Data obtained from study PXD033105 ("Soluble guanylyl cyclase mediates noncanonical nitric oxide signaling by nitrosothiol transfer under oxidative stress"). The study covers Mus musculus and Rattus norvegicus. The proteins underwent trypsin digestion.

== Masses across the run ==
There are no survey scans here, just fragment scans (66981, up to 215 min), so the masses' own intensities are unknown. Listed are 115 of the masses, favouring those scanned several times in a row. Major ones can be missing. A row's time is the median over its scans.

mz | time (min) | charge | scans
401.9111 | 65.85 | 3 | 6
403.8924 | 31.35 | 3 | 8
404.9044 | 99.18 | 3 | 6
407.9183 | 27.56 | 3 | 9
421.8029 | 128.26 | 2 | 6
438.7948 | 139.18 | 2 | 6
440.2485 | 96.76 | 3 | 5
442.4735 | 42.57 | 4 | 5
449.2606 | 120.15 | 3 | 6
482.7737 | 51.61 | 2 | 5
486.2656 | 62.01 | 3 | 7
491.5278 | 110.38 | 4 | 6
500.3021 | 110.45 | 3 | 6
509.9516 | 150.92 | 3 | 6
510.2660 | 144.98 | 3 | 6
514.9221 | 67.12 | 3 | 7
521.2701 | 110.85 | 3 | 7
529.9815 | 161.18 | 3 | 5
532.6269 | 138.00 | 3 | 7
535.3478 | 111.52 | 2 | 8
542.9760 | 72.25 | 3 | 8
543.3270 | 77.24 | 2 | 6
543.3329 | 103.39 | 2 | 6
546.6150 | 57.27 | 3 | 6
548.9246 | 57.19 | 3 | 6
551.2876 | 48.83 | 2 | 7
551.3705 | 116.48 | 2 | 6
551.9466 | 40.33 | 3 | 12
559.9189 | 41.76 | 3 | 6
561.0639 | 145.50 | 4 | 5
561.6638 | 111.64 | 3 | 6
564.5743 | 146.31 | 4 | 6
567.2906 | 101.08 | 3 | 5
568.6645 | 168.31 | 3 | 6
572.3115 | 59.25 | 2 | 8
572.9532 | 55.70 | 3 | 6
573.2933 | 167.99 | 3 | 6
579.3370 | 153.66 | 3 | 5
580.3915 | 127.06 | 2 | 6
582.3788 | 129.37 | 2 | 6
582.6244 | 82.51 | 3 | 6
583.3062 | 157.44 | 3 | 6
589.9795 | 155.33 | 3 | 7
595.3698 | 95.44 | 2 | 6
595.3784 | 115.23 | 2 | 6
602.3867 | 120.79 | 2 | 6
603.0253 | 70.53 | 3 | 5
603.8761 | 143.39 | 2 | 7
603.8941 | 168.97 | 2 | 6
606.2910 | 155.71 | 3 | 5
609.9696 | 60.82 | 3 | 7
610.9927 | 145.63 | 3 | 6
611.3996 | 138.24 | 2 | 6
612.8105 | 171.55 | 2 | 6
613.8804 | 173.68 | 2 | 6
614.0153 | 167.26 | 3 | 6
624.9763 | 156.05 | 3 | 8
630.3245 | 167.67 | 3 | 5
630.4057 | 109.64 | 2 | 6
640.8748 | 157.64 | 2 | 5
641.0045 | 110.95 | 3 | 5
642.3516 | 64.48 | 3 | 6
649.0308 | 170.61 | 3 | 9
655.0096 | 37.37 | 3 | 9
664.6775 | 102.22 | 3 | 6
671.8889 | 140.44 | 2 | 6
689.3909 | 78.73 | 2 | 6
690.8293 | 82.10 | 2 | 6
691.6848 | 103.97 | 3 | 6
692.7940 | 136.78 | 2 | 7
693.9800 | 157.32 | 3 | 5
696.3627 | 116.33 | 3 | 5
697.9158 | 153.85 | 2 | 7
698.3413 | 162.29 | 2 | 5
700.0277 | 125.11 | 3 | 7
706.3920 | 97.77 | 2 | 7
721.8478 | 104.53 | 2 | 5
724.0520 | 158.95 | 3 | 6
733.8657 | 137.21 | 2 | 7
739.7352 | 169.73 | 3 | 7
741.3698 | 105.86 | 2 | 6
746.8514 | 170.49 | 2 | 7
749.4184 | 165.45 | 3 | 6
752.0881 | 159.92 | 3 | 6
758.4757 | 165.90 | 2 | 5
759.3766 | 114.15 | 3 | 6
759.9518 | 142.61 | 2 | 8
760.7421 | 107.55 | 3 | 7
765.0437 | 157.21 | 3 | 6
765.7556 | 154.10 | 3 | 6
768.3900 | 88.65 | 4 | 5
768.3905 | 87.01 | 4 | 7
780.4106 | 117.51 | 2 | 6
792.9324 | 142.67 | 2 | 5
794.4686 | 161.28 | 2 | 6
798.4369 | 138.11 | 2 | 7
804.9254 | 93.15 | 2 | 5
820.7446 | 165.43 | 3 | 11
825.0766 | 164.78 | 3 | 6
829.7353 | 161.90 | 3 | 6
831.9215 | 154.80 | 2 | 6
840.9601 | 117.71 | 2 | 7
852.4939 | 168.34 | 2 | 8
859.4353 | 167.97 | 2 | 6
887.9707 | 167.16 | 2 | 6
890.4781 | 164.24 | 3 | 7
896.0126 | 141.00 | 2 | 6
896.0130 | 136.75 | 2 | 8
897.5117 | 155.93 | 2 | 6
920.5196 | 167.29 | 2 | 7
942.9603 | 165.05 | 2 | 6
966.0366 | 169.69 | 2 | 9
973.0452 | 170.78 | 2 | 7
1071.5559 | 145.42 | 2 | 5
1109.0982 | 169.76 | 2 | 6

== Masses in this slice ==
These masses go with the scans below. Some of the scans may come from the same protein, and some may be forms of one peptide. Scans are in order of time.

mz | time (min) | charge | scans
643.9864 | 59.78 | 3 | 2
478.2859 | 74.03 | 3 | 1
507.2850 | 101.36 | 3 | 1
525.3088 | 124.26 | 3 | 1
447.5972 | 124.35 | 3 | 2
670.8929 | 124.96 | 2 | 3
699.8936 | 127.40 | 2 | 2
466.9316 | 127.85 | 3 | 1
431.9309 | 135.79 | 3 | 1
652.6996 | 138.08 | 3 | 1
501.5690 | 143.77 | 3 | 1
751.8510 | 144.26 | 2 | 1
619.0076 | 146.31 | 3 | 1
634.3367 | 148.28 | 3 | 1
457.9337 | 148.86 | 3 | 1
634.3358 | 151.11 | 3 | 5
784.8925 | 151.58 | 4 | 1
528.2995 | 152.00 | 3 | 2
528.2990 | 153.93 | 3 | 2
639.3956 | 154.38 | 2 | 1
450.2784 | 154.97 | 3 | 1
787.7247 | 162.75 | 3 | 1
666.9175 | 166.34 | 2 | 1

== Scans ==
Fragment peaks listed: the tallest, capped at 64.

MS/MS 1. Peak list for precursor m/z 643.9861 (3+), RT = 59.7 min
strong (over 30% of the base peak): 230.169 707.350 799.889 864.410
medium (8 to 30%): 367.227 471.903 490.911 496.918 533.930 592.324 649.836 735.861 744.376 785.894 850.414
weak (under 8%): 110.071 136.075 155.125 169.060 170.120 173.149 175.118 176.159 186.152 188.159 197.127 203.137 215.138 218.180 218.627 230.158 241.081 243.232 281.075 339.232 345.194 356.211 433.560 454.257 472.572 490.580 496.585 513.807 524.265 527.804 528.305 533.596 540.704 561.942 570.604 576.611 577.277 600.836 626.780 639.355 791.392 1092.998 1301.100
Explained peaks: 203.137 (y(2)), 367.227 (b(1)), 454.257 (b(2)), 527.804 (b(5)²⁺), 592.324 (b(6)²⁺), 649.836 (b(7)²⁺), 707.350 (b(8)²⁺), 735.861 (b(9)²⁺), 799.889 (b(10)²⁺), 864.410 (b(11)²⁺), 218.627 (b(2)-H2O²⁺), 339.232 (a(1)), 110.071 (H immonium), 230.169 (intact tag), 528.305 (b(5)²⁺+i)
Top hit: [TMT6plex]-HSENK[TMT6plex]EDDGQEIA - 0.99
From: CD276 antigen (Cd276, Q7TPB4, Rattus norvegicus)

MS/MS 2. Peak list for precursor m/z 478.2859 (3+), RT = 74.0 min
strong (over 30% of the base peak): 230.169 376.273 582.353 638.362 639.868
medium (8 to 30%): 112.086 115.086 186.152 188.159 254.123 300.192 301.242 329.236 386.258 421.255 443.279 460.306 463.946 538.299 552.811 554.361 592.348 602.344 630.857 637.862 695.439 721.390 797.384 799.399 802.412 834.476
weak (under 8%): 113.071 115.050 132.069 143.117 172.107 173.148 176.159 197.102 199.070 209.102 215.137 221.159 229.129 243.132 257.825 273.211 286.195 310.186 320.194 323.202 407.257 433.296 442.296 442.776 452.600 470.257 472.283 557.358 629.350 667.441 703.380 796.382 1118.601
Explained peaks: 376.273 (y(1)), 592.348 (y(3)), 721.390 (y(4)), 834.476 (y(5)), 552.811 (y(8)²⁺), 329.236 (b(1)), 386.258 (b(2)), 443.279 (b(3)), 300.192 (b(4)²⁺), 421.255 (b(6)²⁺), 703.380 (y(4)-H2O), 582.353 (b(4)-NH3), 695.439 (b(5)-NH3), 470.257 (b(7)-NH3²⁺), 301.242 (a(1)), 472.283 (precursor-H2O³⁺), 112.086 (R-NH3 immonium), 230.169 (intact tag)
Top hit: [TMT6plex]-VGGRLEDTK[TMT6plex] - 0.99
From: T-complex protein 1 subunit epsilon (Cct5, Q68FQ0, Rattus norvegicus)

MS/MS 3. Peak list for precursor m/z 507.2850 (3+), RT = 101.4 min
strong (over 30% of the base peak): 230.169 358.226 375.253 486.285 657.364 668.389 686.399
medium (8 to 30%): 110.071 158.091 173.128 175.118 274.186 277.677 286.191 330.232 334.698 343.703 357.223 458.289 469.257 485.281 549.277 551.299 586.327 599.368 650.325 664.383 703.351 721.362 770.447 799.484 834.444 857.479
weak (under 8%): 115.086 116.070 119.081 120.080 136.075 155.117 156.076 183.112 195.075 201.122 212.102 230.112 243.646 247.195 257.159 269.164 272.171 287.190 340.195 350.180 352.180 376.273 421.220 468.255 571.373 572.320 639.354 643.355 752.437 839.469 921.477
Explained peaks: 175.118 (y(1)), 274.186 (y(2)), 421.220 (y(3)), 549.277 (y(4)), 650.325 (y(5)), 721.362 (y(6)), 834.444 (y(7)), 921.477 (y(8)), 358.226 (b(1)), 486.285 (b(2)), 599.368 (b(3)), 686.399 (b(4)), 799.484 (b(5)), 158.091 (y(1)-NH3), 257.159 (y(2)-NH3), 357.223 (y(3)-CH4SO), 485.281 (y(4)-CH4SO), 586.327 (y(5)-CH4SO), 657.364 (y(6)-CH4SO), 703.351 (y(6)-H2O), 352.180 (y(6)-H2O²⁺), 770.447 (y(7)-CH4SO), 857.479 (y(8)-CH4SO), 469.257 (b(2)-NH3), 668.389 (b(4)-H2O), 330.232 (a(1)), 458.289 (a(2)), 571.373 (a(3)), 173.128 (internal-IS-CO), 183.112 (internal-IS-H2O), 201.122 (internal-IS), 212.102 (internal-TQ-H2O), 230.112 (internal-TQ), 230.169 (intact tag)
Top hit: [TMT6plex]-QQISLATQM[Oxidation]VR - 0.99
From: T-complex protein 1 subunit epsilon (Cct5, Q68FQ0, Rattus norvegicus)

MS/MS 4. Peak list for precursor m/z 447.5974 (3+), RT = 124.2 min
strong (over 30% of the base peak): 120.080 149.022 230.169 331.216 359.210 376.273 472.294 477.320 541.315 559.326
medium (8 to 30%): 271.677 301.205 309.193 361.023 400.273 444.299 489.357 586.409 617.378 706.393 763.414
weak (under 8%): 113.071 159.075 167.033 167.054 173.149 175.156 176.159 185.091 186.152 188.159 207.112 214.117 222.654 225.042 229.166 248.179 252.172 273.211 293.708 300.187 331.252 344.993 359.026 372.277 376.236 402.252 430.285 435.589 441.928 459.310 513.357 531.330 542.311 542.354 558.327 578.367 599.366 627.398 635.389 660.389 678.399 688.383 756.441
Explained peaks: 376.273 (y(1)), 477.320 (y(2)), 578.367 (y(3)), 635.389 (y(4)), 359.210 (b(1)), 472.294 (b(2)), 559.326 (b(3)), 706.393 (b(4)), 763.414 (b(5)), 459.310 (y(2)-H2O), 617.378 (y(4)-H2O), 309.193 (y(4)-H2O²⁺), 541.315 (b(3)-H2O), 688.383 (b(4)-H2O), 331.216 (a(1)), 444.299 (a(2)), 531.330 (a(3)), 678.399 (a(4)), 159.075 (internal-GT), 120.080 (F immonium), 230.169 (intact tag)
Top hit: [TMT6plex]-EISFGTTK[TMT6plex] - 0.99
From: T-complex protein 1 subunit epsilon (Cct5, Q68FQ0, Rattus norvegicus)

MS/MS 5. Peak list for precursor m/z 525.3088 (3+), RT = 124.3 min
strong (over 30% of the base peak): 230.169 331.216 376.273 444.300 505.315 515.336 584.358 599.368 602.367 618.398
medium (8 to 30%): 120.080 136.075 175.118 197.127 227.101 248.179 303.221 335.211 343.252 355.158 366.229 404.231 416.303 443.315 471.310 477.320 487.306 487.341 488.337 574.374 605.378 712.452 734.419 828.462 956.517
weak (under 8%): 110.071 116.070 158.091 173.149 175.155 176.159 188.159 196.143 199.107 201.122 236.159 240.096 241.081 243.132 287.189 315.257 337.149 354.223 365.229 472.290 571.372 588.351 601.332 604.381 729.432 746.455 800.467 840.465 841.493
Explained peaks: 376.273 (y(1)), 505.315 (y(2)), 618.398 (y(3)), 746.455 (y(4)), 331.216 (b(1)), 444.300 (b(2)), 515.336 (b(3)), 602.367 (b(4)), 828.462 (b(6)), 956.517 (b(7)), 487.306 (y(2)-H2O), 729.432 (y(4)-NH3), 584.358 (b(4)-H2O), 303.221 (a(1)), 416.303 (a(2)), 487.341 (a(3)), 574.374 (a(4)), 800.467 (a(6)), 199.107 (internal-PE-CO), 227.101 (internal-PE), 243.132 (internal-LE), 337.149 (internal-PEQ-H2O), 355.158 (internal-PEQ), 230.169 (intact tag)
Top hit: [TMT6plex]-TLASPEQLEK[TMT6plex] - 0.99
From: TSC22 domain family protein 3 (Tsc22d3, Q9EQZ1, Rattus norvegicus)

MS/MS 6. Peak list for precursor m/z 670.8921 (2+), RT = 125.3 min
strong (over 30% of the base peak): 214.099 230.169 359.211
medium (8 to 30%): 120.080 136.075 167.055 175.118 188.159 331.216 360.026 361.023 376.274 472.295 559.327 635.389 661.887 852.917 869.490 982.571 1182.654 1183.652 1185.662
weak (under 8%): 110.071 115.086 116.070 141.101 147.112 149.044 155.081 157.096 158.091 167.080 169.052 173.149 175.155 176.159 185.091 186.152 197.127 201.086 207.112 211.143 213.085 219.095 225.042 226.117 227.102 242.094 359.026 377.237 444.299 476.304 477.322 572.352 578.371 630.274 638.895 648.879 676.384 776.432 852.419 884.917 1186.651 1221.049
The same neutral mass as scan 4, in a different charge state. Shared peaks include scan 4's b(1), b(2), b(3), y(1), y(2), y(3) and y(4).
Explained peaks: 376.274 (y(1)), 477.322 (y(2)), 578.371 (y(3)), 635.389 (y(4)), 869.490 (y(6)), 982.571 (y(7)), 359.211 (b(1)), 472.295 (b(2)), 559.327 (b(3)), 331.216 (a(1)), 444.299 (a(2)), 661.887 (precursor-H2O²⁺), 120.080 (F immonium), 230.169 (intact tag)
Top hit: [TMT6plex]-EISFGTTK[TMT6plex] - 0.99
From: T-complex protein 1 subunit epsilon (Cct5, Q68FQ0, Rattus norvegicus)

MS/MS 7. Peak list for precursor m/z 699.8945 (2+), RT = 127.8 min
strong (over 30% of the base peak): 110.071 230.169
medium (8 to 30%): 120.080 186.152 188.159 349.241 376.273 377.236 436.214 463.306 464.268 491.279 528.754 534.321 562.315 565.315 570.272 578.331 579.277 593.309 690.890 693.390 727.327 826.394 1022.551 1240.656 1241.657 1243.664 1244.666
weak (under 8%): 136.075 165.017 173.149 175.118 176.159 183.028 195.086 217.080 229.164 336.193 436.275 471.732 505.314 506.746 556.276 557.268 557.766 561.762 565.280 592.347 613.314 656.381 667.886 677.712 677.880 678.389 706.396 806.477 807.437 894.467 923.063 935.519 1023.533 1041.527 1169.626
Explained peaks: 376.273 (y(1)), 505.314 (y(2)), 592.347 (y(3)), 693.390 (y(4)), 806.477 (y(5)), 935.519 (y(6)), 1022.551 (y(7)), 377.236 (b(1)), 464.268 (b(2)), 593.309 (b(3)), 706.396 (b(4)), 807.437 (b(5)), 894.467 (b(6)), 349.241 (a(1)), 436.275 (a(2)), 565.315 (a(3)), 690.890 (precursor-H2O²⁺), 120.080 (F immonium), 230.169 (intact tag)
Top hit: [TMT6plex]-FSELTSEK[TMT6plex] - 0.99
From: T-complex protein 1 subunit epsilon (Cct5, Q68FQ0, Rattus norvegicus)

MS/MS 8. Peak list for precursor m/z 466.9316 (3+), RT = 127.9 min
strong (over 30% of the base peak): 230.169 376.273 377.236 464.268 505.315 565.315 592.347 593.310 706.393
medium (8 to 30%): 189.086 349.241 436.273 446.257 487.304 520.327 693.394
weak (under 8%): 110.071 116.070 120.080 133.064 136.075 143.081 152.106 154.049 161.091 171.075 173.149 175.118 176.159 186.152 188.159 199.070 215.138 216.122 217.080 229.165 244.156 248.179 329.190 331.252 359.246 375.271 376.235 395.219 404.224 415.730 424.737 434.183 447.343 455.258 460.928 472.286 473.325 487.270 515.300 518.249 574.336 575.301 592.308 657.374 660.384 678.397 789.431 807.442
The same neutral mass as scan 7, at another charge and at about the same time. Recurring here: scan 7's b(2), b(3), b(4), b(5), y(1), y(2), y(3) and y(4).
Explained peaks: 376.273 (y(1)), 505.315 (y(2)), 592.347 (y(3)), 693.394 (y(4)), 377.236 (b(1)), 464.268 (b(2)), 593.310 (b(3)), 706.393 (b(4)), 807.442 (b(5)), 359.246 (y(1)-NH3), 487.304 (y(2)-H2O), 244.156 (y(2)-H2O²⁺), 574.336 (y(3)-H2O), 446.257 (b(2)-H2O), 575.301 (b(3)-H2O), 789.431 (b(5)-H2O), 349.241 (a(1)), 436.273 (a(2)), 565.315 (a(3)), 678.397 (a(4)), 460.928 (precursor-H2O³⁺), 161.091 (internal-TS-CO), 171.075 (internal-TS-H2O), 189.086 (internal-TS), 199.070 (internal-SE-H2O), 215.138 (internal-LT), 217.080 (internal-SE), 120.080 (F immonium), 230.169 (intact tag)
Top hit: [TMT6plex]-FSELTSEK[TMT6plex] - 0.99
From: T-complex protein 1 subunit epsilon (Cct5, Q68FQ0, Rattus norvegicus)

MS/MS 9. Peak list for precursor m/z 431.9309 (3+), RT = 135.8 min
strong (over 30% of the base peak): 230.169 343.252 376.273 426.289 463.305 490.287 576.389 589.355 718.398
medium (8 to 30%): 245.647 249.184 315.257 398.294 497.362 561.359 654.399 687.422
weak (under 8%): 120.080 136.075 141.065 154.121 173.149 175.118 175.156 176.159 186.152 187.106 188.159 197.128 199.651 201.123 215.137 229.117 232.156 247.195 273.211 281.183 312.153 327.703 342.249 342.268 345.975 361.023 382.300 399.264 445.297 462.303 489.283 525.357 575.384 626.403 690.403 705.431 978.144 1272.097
Explained peaks: 376.273 (y(1)), 463.305 (y(2)), 232.156 (y(2)²⁺), 576.389 (y(3)), 705.431 (y(4)), 343.252 (b(1)), 490.287 (b(2)), 589.355 (b(3)), 718.398 (b(4)), 445.297 (y(2)-H2O), 687.422 (y(4)-H2O), 426.289 (b(2)-CH4SO), 525.357 (b(3)-CH4SO), 654.399 (b(4)-CH4SO), 315.257 (a(1)), 561.359 (a(3)), 690.403 (a(4)), 201.123 (internal-LS), 229.117 (internal-VE), 230.169 (intact tag)
Top hit: [TMT6plex]-LM[Oxidation]VELSK[TMT6plex] - 0.99
From: T-complex protein 1 subunit epsilon (Cct5, Q68FQ0, Rattus norvegicus)

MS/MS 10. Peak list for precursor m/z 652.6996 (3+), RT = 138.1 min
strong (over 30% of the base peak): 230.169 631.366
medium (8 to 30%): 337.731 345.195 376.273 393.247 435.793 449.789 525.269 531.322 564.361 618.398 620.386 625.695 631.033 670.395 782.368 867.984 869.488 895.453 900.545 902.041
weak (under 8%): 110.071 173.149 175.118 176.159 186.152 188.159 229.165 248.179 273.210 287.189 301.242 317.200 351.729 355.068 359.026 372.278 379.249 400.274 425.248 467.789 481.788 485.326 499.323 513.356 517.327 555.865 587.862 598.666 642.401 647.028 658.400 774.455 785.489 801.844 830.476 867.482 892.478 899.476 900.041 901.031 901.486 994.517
Explained peaks: 376.273 (y(1)), 525.269 (y(2)), 782.368 (y(4)), 895.453 (y(5)), 994.517 (y(6)), 345.195 (b(1)), 351.729 (b(2)²⁺), 425.248 (b(3)²⁺), 481.788 (b(4)²⁺), 531.322 (b(5)²⁺), 587.862 (b(6)²⁺), 785.489 (b(3)-CH4SO), 317.200 (a(1)), 631.366 (precursor-CH4SO³⁺), 647.028 (precursor-NH3³⁺), 230.169 (intact tag)
Top hit: [TMT6plex]-DK[TMT6plex]M[Oxidation]LVIEQC[Methylthio]K[TMT6plex] - 0.99
From: T-complex protein 1 subunit epsilon (Cct5, Q68FQ0, Rattus norvegicus)

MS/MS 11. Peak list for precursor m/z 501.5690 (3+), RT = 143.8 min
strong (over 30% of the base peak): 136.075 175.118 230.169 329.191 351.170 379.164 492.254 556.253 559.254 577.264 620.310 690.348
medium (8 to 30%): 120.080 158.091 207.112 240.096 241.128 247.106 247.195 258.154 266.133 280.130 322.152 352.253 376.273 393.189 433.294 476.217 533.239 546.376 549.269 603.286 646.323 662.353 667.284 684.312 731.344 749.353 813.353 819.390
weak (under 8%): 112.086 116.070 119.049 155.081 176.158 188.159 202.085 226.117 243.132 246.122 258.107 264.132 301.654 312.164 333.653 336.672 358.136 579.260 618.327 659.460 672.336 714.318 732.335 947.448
Explained peaks: 175.118 (y(1)), 322.152 (y(2)), 393.189 (y(3)), 556.253 (y(4)), 684.312 (y(5)), 813.353 (y(6)), 379.164 (b(1)), 476.217 (b(2)), 577.264 (b(3)), 690.348 (b(4)), 819.390 (b(5)), 947.448 (b(6)), 158.091 (y(1)-NH3), 258.154 (y(2)-CH4SO), 329.191 (y(3)-CH4SO), 492.254 (y(4)-CH4SO), 620.310 (y(5)-CH4SO), 667.284 (y(5)-NH3), 749.353 (y(6)-CH4SO), 559.254 (b(3)-H2O), 672.336 (b(4)-H2O), 351.170 (a(1)), 549.269 (a(3)), 662.353 (a(4)), 240.096 (internal-EQ-H2O), 243.132 (internal-LE), 258.107 (internal-EQ), 112.086 (R-NH3 immonium), 136.075 (Y immonium), 230.169 (intact tag)
Top hit: [TMT6plex]-C[Methylthio]PTLEQYAM[Oxidation]R - 0.99
From: T-complex protein 1 subunit epsilon (Cct5, Q68FQ0, Rattus norvegicus)

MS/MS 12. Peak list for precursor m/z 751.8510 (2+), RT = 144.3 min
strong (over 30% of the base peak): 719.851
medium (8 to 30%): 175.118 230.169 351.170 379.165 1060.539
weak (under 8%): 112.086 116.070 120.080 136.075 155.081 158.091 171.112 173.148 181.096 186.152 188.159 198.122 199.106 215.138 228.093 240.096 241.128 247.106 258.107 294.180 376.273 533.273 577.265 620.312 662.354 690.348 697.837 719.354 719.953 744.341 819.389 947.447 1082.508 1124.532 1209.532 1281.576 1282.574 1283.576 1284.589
Same neutral mass as scan 11, in a different charge state and at about the same time. Shared peaks include scan 11's b(1), b(3), b(4), b(5), b(6) and y(1).
Explained peaks: 175.118 (y(1)), 1124.532 (y(9)), 379.165 (b(1)), 577.265 (b(3)), 690.348 (b(4)), 819.389 (b(5)), 947.447 (b(6)), 158.091 (y(1)-NH3), 620.312 (y(5)-CH4SO), 1060.539 (y(9)-CH4SO), 351.170 (a(1)), 662.354 (a(4)), 719.851 (precursor-CH4SO²⁺), 112.086 (R-NH3 immonium), 136.075 (Y immonium), 230.169 (intact tag)
Top hit: [TMT6plex]-C[Methylthio]PTLEQYAM[Oxidation]R - 0.99
From: T-complex protein 1 subunit epsilon (Cct5, Q68FQ0, Rattus norvegicus)

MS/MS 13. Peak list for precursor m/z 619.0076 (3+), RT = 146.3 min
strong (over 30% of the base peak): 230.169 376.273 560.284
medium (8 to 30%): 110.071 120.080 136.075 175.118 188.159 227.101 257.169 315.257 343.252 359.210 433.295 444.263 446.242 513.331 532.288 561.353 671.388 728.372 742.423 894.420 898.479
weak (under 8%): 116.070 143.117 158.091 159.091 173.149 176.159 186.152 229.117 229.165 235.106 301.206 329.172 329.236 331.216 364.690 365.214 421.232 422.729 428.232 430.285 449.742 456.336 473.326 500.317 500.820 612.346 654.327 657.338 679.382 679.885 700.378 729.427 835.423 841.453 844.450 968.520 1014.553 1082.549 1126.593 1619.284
Explained peaks: 376.273 (y(1)), 513.331 (y(2)), 257.169 (y(2)²⁺), 729.427 (y(4)), 365.214 (y(4)²⁺), 844.450 (y(5)), 422.729 (y(5)²⁺), 1014.553 (y(7)), 359.210 (b(1)), 446.242 (b(2)), 560.284 (b(3)), 657.338 (b(4)), 728.372 (b(5)), 841.453 (b(6)), 898.479 (b(7)), 1126.593 (b(9)), 428.232 (b(2)-H2O), 331.216 (a(1)), 532.288 (a(3)), 700.378 (a(5)), 110.071 (H immonium), 230.169 (intact tag)
Top hit: [TMT6plex]-ESNPALGIDCLHK[TMT6plex] - 0.99
From: T-complex protein 1 subunit epsilon (Cct5, Q68FQ0, Rattus norvegicus)

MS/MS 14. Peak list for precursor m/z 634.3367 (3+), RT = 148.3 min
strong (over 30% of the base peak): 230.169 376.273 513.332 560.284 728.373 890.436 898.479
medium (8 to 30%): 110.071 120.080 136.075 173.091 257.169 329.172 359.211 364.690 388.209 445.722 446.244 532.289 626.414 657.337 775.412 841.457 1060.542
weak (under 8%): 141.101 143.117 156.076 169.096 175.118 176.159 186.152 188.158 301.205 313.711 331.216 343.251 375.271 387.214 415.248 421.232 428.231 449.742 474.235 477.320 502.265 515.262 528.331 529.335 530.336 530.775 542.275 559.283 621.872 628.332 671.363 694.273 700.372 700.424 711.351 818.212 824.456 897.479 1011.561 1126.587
Against scan 13, this peptide measures about 45.99 Da heavier. Recurring here: scan 13's b(4), b(5), b(6), b(7), b(9), y(1), y(2) and y(2)²⁺. Moved by the same mass, divided by the ion's charge: that scan's y(4) to 775.412, y(4)²⁺ to 388.209, y(5) to 890.436, y(5)²⁺ to 445.722, y(7) to 1060.542.
Explained peaks: 376.273 (y(1)), 513.332 (y(2)), 257.169 (y(2)²⁺), 626.414 (y(3)), 313.711 (y(3)²⁺), 775.412 (y(4)), 388.209 (y(4)²⁺), 890.436 (y(5)), 445.722 (y(5)²⁺), 502.265 (y(6)²⁺), 1060.542 (y(7)), 530.775 (y(7)²⁺), 671.363 (y(10)²⁺), 359.211 (b(1)), 446.244 (b(2)), 560.284 (b(3)), 657.337 (b(4)), 728.373 (b(5)), 841.457 (b(6)), 898.479 (b(7)), 1011.561 (b(8)), 1126.587 (b(9)), 428.231 (b(2)-H2O), 542.275 (b(3)-H2O), 711.351 (b(5)-NH3), 331.216 (a(1)), 532.289 (a(3)), 628.332 (precursor-H2O³⁺), 141.101 (internal-PA-CO), 169.096 (internal-PA), 110.071 (H immonium), 230.169 (intact tag)
Top hit: [TMT6plex]-ESNPALGIDC[Methylthio]LHK[TMT6plex] - 0.99
From: T-complex protein 1 subunit epsilon (Cct5, Q68FQ0, Rattus norvegicus)

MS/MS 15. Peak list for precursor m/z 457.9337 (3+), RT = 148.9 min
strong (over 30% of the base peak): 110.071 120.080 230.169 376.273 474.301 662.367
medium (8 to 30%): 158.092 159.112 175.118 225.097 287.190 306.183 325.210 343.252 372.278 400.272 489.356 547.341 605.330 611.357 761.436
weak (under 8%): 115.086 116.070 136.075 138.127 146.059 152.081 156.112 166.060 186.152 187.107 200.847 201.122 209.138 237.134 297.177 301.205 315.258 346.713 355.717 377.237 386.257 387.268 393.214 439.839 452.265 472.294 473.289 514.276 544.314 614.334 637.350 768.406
Explained peaks: 175.118 (y(1)), 387.268 (y(3)), 474.301 (y(4)), 611.357 (y(5)), 306.183 (y(5)²⁺), 355.717 (y(6)²⁺), 287.190 (b(1)), 400.272 (b(2)), 547.341 (b(3)), 662.367 (b(4)), 761.436 (b(5)), 158.092 (y(1)-NH3), 297.177 (y(5)-H2O²⁺), 346.713 (y(6)-H2O²⁺), 372.278 (a(2)), 159.112 (internal-SV-CO), 187.107 (internal-SV), 209.138 (internal-VH-CO), 225.097 (internal-HS), 237.134 (internal-VH), 110.071 (H immonium), 120.080 (F immonium), 230.169 (intact tag)
Top hit: [TMT6plex]-GLFDVHSVLR - 0.99
From: CD276 antigen (Cd276, Q7TPB4, Rattus norvegicus)

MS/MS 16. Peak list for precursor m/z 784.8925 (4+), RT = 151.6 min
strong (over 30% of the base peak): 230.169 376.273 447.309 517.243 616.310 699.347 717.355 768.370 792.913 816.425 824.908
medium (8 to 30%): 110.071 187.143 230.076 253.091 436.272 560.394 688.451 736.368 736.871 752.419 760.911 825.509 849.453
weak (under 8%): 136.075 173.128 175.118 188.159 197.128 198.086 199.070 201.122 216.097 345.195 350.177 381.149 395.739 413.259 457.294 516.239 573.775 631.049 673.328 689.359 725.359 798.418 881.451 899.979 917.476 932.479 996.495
Explained peaks: 376.273 (y(1)), 447.309 (y(2)), 560.394 (y(3)), 688.451 (y(4)), 825.509 (y(5)), 413.259 (y(5)²⁺), 768.370 (y(11)²⁺), 824.908 (y(12)²⁺), 881.451 (y(13)²⁺), 345.195 (b(1)), 517.243 (b(3)), 616.310 (b(4)), 717.355 (b(5)), 816.425 (b(6)), 917.476 (b(7)), 736.368 (y(11)-CH4SO²⁺), 792.913 (y(12)-CH4SO²⁺), 849.453 (y(13)-CH4SO²⁺), 699.347 (b(5)-H2O), 798.418 (b(6)-H2O), 689.359 (a(5)), 173.128 (internal-VT-CO), 198.086 (internal-TN-H2O), 201.122 (internal-VT), 216.097 (internal-TN), 230.076 (internal-ND), 253.091 (internal-DH), 381.149 (internal-DHQ), 110.071 (H immonium), 230.169 (intact tag), 736.871 (y(11)-CH4SO²⁺+i)
Top hit: [TMT6plex]-DGDVTVTNDGATILSM[Oxidation]M[Oxidation]DVDHQIAK[TMT6plex] - 0.99
From: T-complex protein 1 subunit epsilon (Cct5, Q68FQ0, Rattus norvegicus)

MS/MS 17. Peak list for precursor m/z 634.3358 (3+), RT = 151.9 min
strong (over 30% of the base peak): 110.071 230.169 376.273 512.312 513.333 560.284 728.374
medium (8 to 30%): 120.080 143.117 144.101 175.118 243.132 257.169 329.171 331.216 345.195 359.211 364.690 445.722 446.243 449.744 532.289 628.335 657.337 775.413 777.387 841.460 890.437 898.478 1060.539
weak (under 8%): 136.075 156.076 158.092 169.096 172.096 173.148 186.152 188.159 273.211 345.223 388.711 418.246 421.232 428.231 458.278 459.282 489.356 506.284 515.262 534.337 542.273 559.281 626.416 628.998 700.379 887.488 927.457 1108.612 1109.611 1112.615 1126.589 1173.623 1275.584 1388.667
The same precursor as scan 14, but 4 min later. Recurring here: scan 14's y(1), y(2), y(2)²⁺, y(3), y(4), y(5), y(5)²⁺ and y(7).
Explained peaks: 376.273 (y(1)), 513.333 (y(2)), 257.169 (y(2)²⁺), 626.416 (y(3)), 775.413 (y(4)), 890.437 (y(5)), 445.722 (y(5)²⁺), 1060.539 (y(7)), 1173.623 (y(8)), 359.211 (b(1)), 446.243 (b(2)), 560.284 (b(3)), 657.337 (b(4)), 728.374 (b(5)), 841.460 (b(6)), 898.478 (b(7)), 1126.589 (b(9)), 1275.584 (b(10)), 1388.667 (b(11)), 428.231 (b(2)-H2O), 542.273 (b(3)-H2O), 331.216 (a(1)), 418.246 (a(2)), 532.289 (a(3)), 700.379 (a(5)), 628.335 (precursor-H2O³⁺), 169.096 (internal-PA), 110.071 (H immonium), 230.169 (intact tag)
Top hit: [TMT6plex]-ESNPALGIDC[Methylthio]LHK[TMT6plex] - 0.99
From: T-complex protein 1 subunit epsilon (Cct5, Q68FQ0, Rattus norvegicus)

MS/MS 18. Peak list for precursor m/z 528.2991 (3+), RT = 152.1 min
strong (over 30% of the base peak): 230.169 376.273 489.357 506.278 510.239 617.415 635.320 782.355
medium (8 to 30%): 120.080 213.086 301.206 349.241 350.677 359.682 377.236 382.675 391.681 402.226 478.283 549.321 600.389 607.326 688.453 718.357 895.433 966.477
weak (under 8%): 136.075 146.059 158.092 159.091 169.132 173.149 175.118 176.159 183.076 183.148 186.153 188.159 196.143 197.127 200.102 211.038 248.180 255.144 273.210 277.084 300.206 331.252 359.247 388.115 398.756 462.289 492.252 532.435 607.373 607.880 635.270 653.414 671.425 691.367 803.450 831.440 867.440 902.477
Explained peaks: 376.273 (y(1)), 489.357 (y(2)), 617.415 (y(3)), 688.453 (y(4)), 377.236 (b(1)), 506.278 (b(2)), 635.320 (b(3)), 782.355 (b(4)), 895.433 (b(5)), 966.477 (b(6)), 359.247 (y(1)-NH3), 600.389 (y(3)-NH3), 671.425 (y(4)-NH3), 718.357 (b(4)-CH4SO), 831.440 (b(5)-CH4SO), 902.477 (b(6)-CH4SO), 349.241 (a(1)), 478.283 (a(2)), 607.326 (a(3)), 867.440 (a(5)), 200.102 (internal-AQ), 277.084 (internal-EM[Oxidation]), 120.080 (F immonium), 230.169 (intact tag)
Top hit: [TMT6plex]-FEEM[Oxidation]IAQIK[TMT6plex] - 0.99
From: T-complex protein 1 subunit epsilon (Cct5, Q68FQ0, Rattus norvegicus)

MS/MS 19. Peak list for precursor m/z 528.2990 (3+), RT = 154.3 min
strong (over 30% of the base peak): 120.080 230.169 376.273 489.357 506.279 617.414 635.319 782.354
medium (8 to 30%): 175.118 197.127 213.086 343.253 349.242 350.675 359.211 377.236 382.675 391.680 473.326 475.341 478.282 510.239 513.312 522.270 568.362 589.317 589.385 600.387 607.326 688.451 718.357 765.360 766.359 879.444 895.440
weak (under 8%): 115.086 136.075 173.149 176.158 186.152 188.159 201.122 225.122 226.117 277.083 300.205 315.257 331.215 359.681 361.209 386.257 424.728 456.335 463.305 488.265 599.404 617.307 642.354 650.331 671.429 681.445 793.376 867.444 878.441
The same precursor as scan 18, but 2 min later. Recurring here: scan 18's b(2), b(3), b(4), b(5), y(1), y(2), y(3) and y(4).
Explained peaks: 376.273 (y(1)), 489.357 (y(2)), 617.414 (y(3)), 688.451 (y(4)), 377.236 (b(1)), 506.279 (b(2)), 635.319 (b(3)), 782.354 (b(4)), 895.440 (b(5)), 599.404 (y(3)-H2O), 600.387 (y(3)-NH3), 671.429 (y(4)-NH3), 488.265 (b(2)-H2O), 617.307 (b(3)-H2O), 718.357 (b(4)-CH4SO), 349.242 (a(1)), 478.282 (a(2)), 607.326 (a(3)), 867.444 (a(5)), 277.083 (internal-EM[Oxidation]), 120.080 (F immonium), 230.169 (intact tag)
Top hit: [TMT6plex]-FEEM[Oxidation]IAQIK[TMT6plex] - 0.99
From: T-complex protein 1 subunit epsilon (Cct5, Q68FQ0, Rattus norvegicus)
Probably mixed in: [TMT6plex]-EYQDLLNVK[TMT6plex], charge 3, m/z 527.31; its peaks: 475.341 (y(2)), 522.270 (b(2)), 589.385 (y(3)), 650.331 (b(3)), 765.360 (b(4)), 878.441 (b(5))

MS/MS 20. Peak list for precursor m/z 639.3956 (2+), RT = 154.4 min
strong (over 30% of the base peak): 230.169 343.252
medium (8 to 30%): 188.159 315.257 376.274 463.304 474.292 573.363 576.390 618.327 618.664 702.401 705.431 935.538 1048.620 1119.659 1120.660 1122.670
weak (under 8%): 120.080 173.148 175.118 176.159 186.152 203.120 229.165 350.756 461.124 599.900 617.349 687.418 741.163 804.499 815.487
Relative to scan 9, the neutral mass is about 15.99 Da lighter. Recurring here: that scan's b(1), y(1), y(2), y(3) and y(4). Shifted by that mass: scan 9's b(2) to 474.292, b(3) to 573.363, b(4) to 702.401.
Explained peaks: 376.274 (y(1)), 463.304 (y(2)), 576.390 (y(3)), 705.431 (y(4)), 804.499 (y(5)), 935.538 (y(6)), 343.252 (b(1)), 474.292 (b(2)), 573.363 (b(3)), 702.401 (b(4)), 815.487 (b(5)), 687.418 (y(4)-H2O), 315.257 (a(1)), 230.169 (intact tag)
Top hit: [TMT6plex]-LMVELSK[TMT6plex] - 0.99
From: T-complex protein 1 subunit epsilon (Cct5, Q68FQ0, Rattus norvegicus)

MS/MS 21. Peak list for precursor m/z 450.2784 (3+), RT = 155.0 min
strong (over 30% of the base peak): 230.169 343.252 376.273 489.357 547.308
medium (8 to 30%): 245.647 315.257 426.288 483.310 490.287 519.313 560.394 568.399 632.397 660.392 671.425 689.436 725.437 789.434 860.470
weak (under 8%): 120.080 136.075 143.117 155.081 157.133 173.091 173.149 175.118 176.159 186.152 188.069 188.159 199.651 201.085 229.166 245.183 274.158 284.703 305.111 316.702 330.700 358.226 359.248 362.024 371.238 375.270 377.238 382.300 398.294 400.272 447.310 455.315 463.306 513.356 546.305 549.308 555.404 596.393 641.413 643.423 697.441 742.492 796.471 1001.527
Explained peaks: 376.273 (y(1)), 489.357 (y(2)), 245.183 (y(2)²⁺), 560.394 (y(3)), 689.436 (y(4)), 343.252 (b(1)), 490.287 (b(2)), 547.308 (b(3)), 660.392 (b(4)), 789.434 (b(5)), 860.470 (b(6)), 359.248 (y(1)-NH3), 671.425 (y(4)-H2O), 426.288 (b(2)-CH4SO), 483.310 (b(3)-CH4SO), 596.393 (b(4)-CH4SO), 725.437 (b(5)-CH4SO), 796.471 (b(6)-CH4SO), 315.257 (a(1)), 519.313 (a(3)), 632.397 (a(4)), 173.091 (internal-EA-CO), 201.085 (internal-EA), 230.169 (intact tag)
Top hit: [TMT6plex]-LM[Oxidation]GLEALK[TMT6plex] - 0.99
From: T-complex protein 1 subunit epsilon (Cct5, Q68FQ0, Rattus norvegicus)

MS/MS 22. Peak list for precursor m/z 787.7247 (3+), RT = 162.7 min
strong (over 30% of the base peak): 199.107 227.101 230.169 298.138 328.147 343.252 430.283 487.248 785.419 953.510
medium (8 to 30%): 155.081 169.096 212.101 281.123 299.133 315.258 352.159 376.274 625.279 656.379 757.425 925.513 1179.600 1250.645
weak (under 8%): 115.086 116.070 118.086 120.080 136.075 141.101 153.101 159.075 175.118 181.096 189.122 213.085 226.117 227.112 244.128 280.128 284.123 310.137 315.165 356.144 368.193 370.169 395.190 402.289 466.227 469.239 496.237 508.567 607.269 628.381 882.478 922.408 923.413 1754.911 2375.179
Explained peaks: 118.086 (y(1)), 189.122 (y(2)), 487.248 (y(6)), 343.252 (b(1)), 430.283 (b(2)), 656.379 (b(4)), 785.419 (b(5)), 882.478 (b(6)), 953.510 (b(7)), 1179.600 (b(9)), 1250.645 (b(10)), 315.165 (y(4)-H2O), 469.239 (y(6)-H2O), 315.258 (a(1)), 402.289 (a(2)), 628.381 (a(4)), 757.425 (a(5)), 925.513 (a(7)), 212.101 (internal-PGG), 226.117 (internal-APG), 280.128 (internal-EPA-H2O), 298.138 (internal-EPA), 299.133 (internal-PGGS), 310.137 (internal-PET-H2O), 328.147 (internal-PET), 356.144 (internal-PEE), 370.169 (internal-PGGSA), 395.190 (internal-EPAP), 466.227 (internal-PAPEA), 625.279 (internal-PEAPET), 230.169 (intact tag)
Top hit: [TMT6plex]-LSPEEPAPEAPETPEAPGGSAV - 0.99
From: TSC22 domain family protein 3 (Tsc22d3, Q9EQZ1, Rattus norvegicus)

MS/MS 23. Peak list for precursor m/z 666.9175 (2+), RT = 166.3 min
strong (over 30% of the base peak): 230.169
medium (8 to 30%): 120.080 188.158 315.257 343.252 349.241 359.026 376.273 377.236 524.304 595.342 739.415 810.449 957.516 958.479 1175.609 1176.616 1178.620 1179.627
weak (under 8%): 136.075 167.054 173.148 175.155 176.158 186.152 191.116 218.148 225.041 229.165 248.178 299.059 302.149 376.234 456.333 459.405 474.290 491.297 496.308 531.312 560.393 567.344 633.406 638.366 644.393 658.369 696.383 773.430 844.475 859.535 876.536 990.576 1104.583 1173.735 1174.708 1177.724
Relative to scan 21, the neutral mass is about 15.99 Da lighter. Recurring here: scan 21's b(1), y(1) and y(3). Moved by the same mass: scan 21's b(2) to 474.290, b(3) to 531.312, b(4) to 644.393, b(5) to 773.430, b(6) to 844.475.
Explained peaks: 376.273 (y(1)), 560.393 (y(3)), 859.535 (y(6)), 990.576 (y(7)), 343.252 (b(1)), 474.290 (b(2)), 531.312 (b(3)), 644.393 (b(4)), 773.430 (b(5)), 844.475 (b(6)), 315.257 (a(1)), 230.169 (intact tag)
Top hit: [TMT6plex]-LMGLEALK[TMT6plex] - 0.99
From: T-complex protein 1 subunit epsilon (Cct5, Q68FQ0, Rattus norvegicus)
Probably mixed in: [TMT6plex]-FFATFDK[TMT6plex], charge 2, m/z 667.38; its peaks: 491.297 (y(2)), 524.304 (b(2)), 595.342 (b(3)), 638.366 (y(3)), 696.383 (b(4)), 739.415 (y(4)), 810.449 (y(5)), 957.516 (y(6)), 958.479 (b(6))

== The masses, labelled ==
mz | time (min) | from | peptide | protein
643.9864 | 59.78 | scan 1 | [TMT6plex]-HSENK[TMT6plex]EDDGQEIA | Cd276
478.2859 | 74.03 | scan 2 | [TMT6plex]-VGGRLEDTK[TMT6plex] | Cct5
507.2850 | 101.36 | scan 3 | [TMT6plex]-QQISLATQM[Oxidation]VR | Cct5
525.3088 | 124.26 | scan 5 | [TMT6plex]-TLASPEQLEK[TMT6plex] | Tsc22d3
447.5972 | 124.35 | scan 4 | [TMT6plex]-EISFGTTK[TMT6plex] | Cct5
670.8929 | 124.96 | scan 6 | [TMT6plex]-EISFGTTK[TMT6plex] | Cct5
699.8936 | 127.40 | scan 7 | [TMT6plex]-FSELTSEK[TMT6plex] | Cct5
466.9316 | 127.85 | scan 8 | [TMT6plex]-FSELTSEK[TMT6plex] | Cct5
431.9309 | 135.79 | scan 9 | [TMT6plex]-LM[Oxidation]VELSK[TMT6plex] | Cct5
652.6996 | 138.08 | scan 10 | [TMT6plex]-DK[TMT6plex]M[Oxidation]LVIEQC[Methylthio]K[TMT6plex] | Cct5
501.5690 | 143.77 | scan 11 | [TMT6plex]-C[Methylthio]PTLEQYAM[Oxidation]R | Cct5
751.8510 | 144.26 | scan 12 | [TMT6plex]-C[Methylthio]PTLEQYAM[Oxidation]R | Cct5
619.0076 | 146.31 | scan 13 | [TMT6plex]-ESNPALGIDCLHK[TMT6plex] | Cct5
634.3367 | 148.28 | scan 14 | [TMT6plex]-ESNPALGIDC[Methylthio]LHK[TMT6plex] | Cct5
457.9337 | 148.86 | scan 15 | [TMT6plex]-GLFDVHSVLR | Cd276
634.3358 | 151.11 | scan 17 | [TMT6plex]-ESNPALGIDC[Methylthio]LHK[TMT6plex] | Cct5
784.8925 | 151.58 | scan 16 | [TMT6plex]-DGDVTVTNDGATILSM[Oxidation]M[Oxidation]DVDHQIAK[TMT6plex] | Cct5
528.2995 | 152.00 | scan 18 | [TMT6plex]-FEEM[Oxidation]IAQIK[TMT6plex] | Cct5
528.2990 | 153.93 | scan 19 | [TMT6plex]-FEEM[Oxidation]IAQIK[TMT6plex] | Cct5
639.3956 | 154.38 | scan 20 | [TMT6plex]-LMVELSK[TMT6plex] | Cct5
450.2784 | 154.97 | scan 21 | [TMT6plex]-LM[Oxidation]GLEALK[TMT6plex] | Cct5
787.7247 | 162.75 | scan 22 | [TMT6plex]-LSPEEPAPEAPETPEAPGGSAV | Tsc22d3
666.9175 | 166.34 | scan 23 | [TMT6plex]-LMGLEALK[TMT6plex] | Cct5

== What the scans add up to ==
- Scans 1 and 15: 2 peptides of CD276 antigen (Cd276, Q7TPB4, Rattus norvegicus). These scans cover residues 200-209 and 304-316 of its 316 residues.
- Scans 2, 3, 4, 6, 7, 8, 9, 10, 11, 12, 13, 14, 16, 17, 18, 19, 20, 21 and 23: 11 peptides of T-complex protein 1 subunit epsilon (Cct5, Q68FQ0, Rattus norvegicus). These scans cover residues 28-35, 65-96, 215-223, 285-293, 345-352, 361-378, 440-449, 484-496 and 515-525 of its 541 residues.
- Scans 5 and 22: 2 peptides of TSC22 domain family protein 3 (Tsc22d3, Q9EQZ1, Rattus norvegicus). These scans cover residues 99-108 and 113-134 of its 134 residues.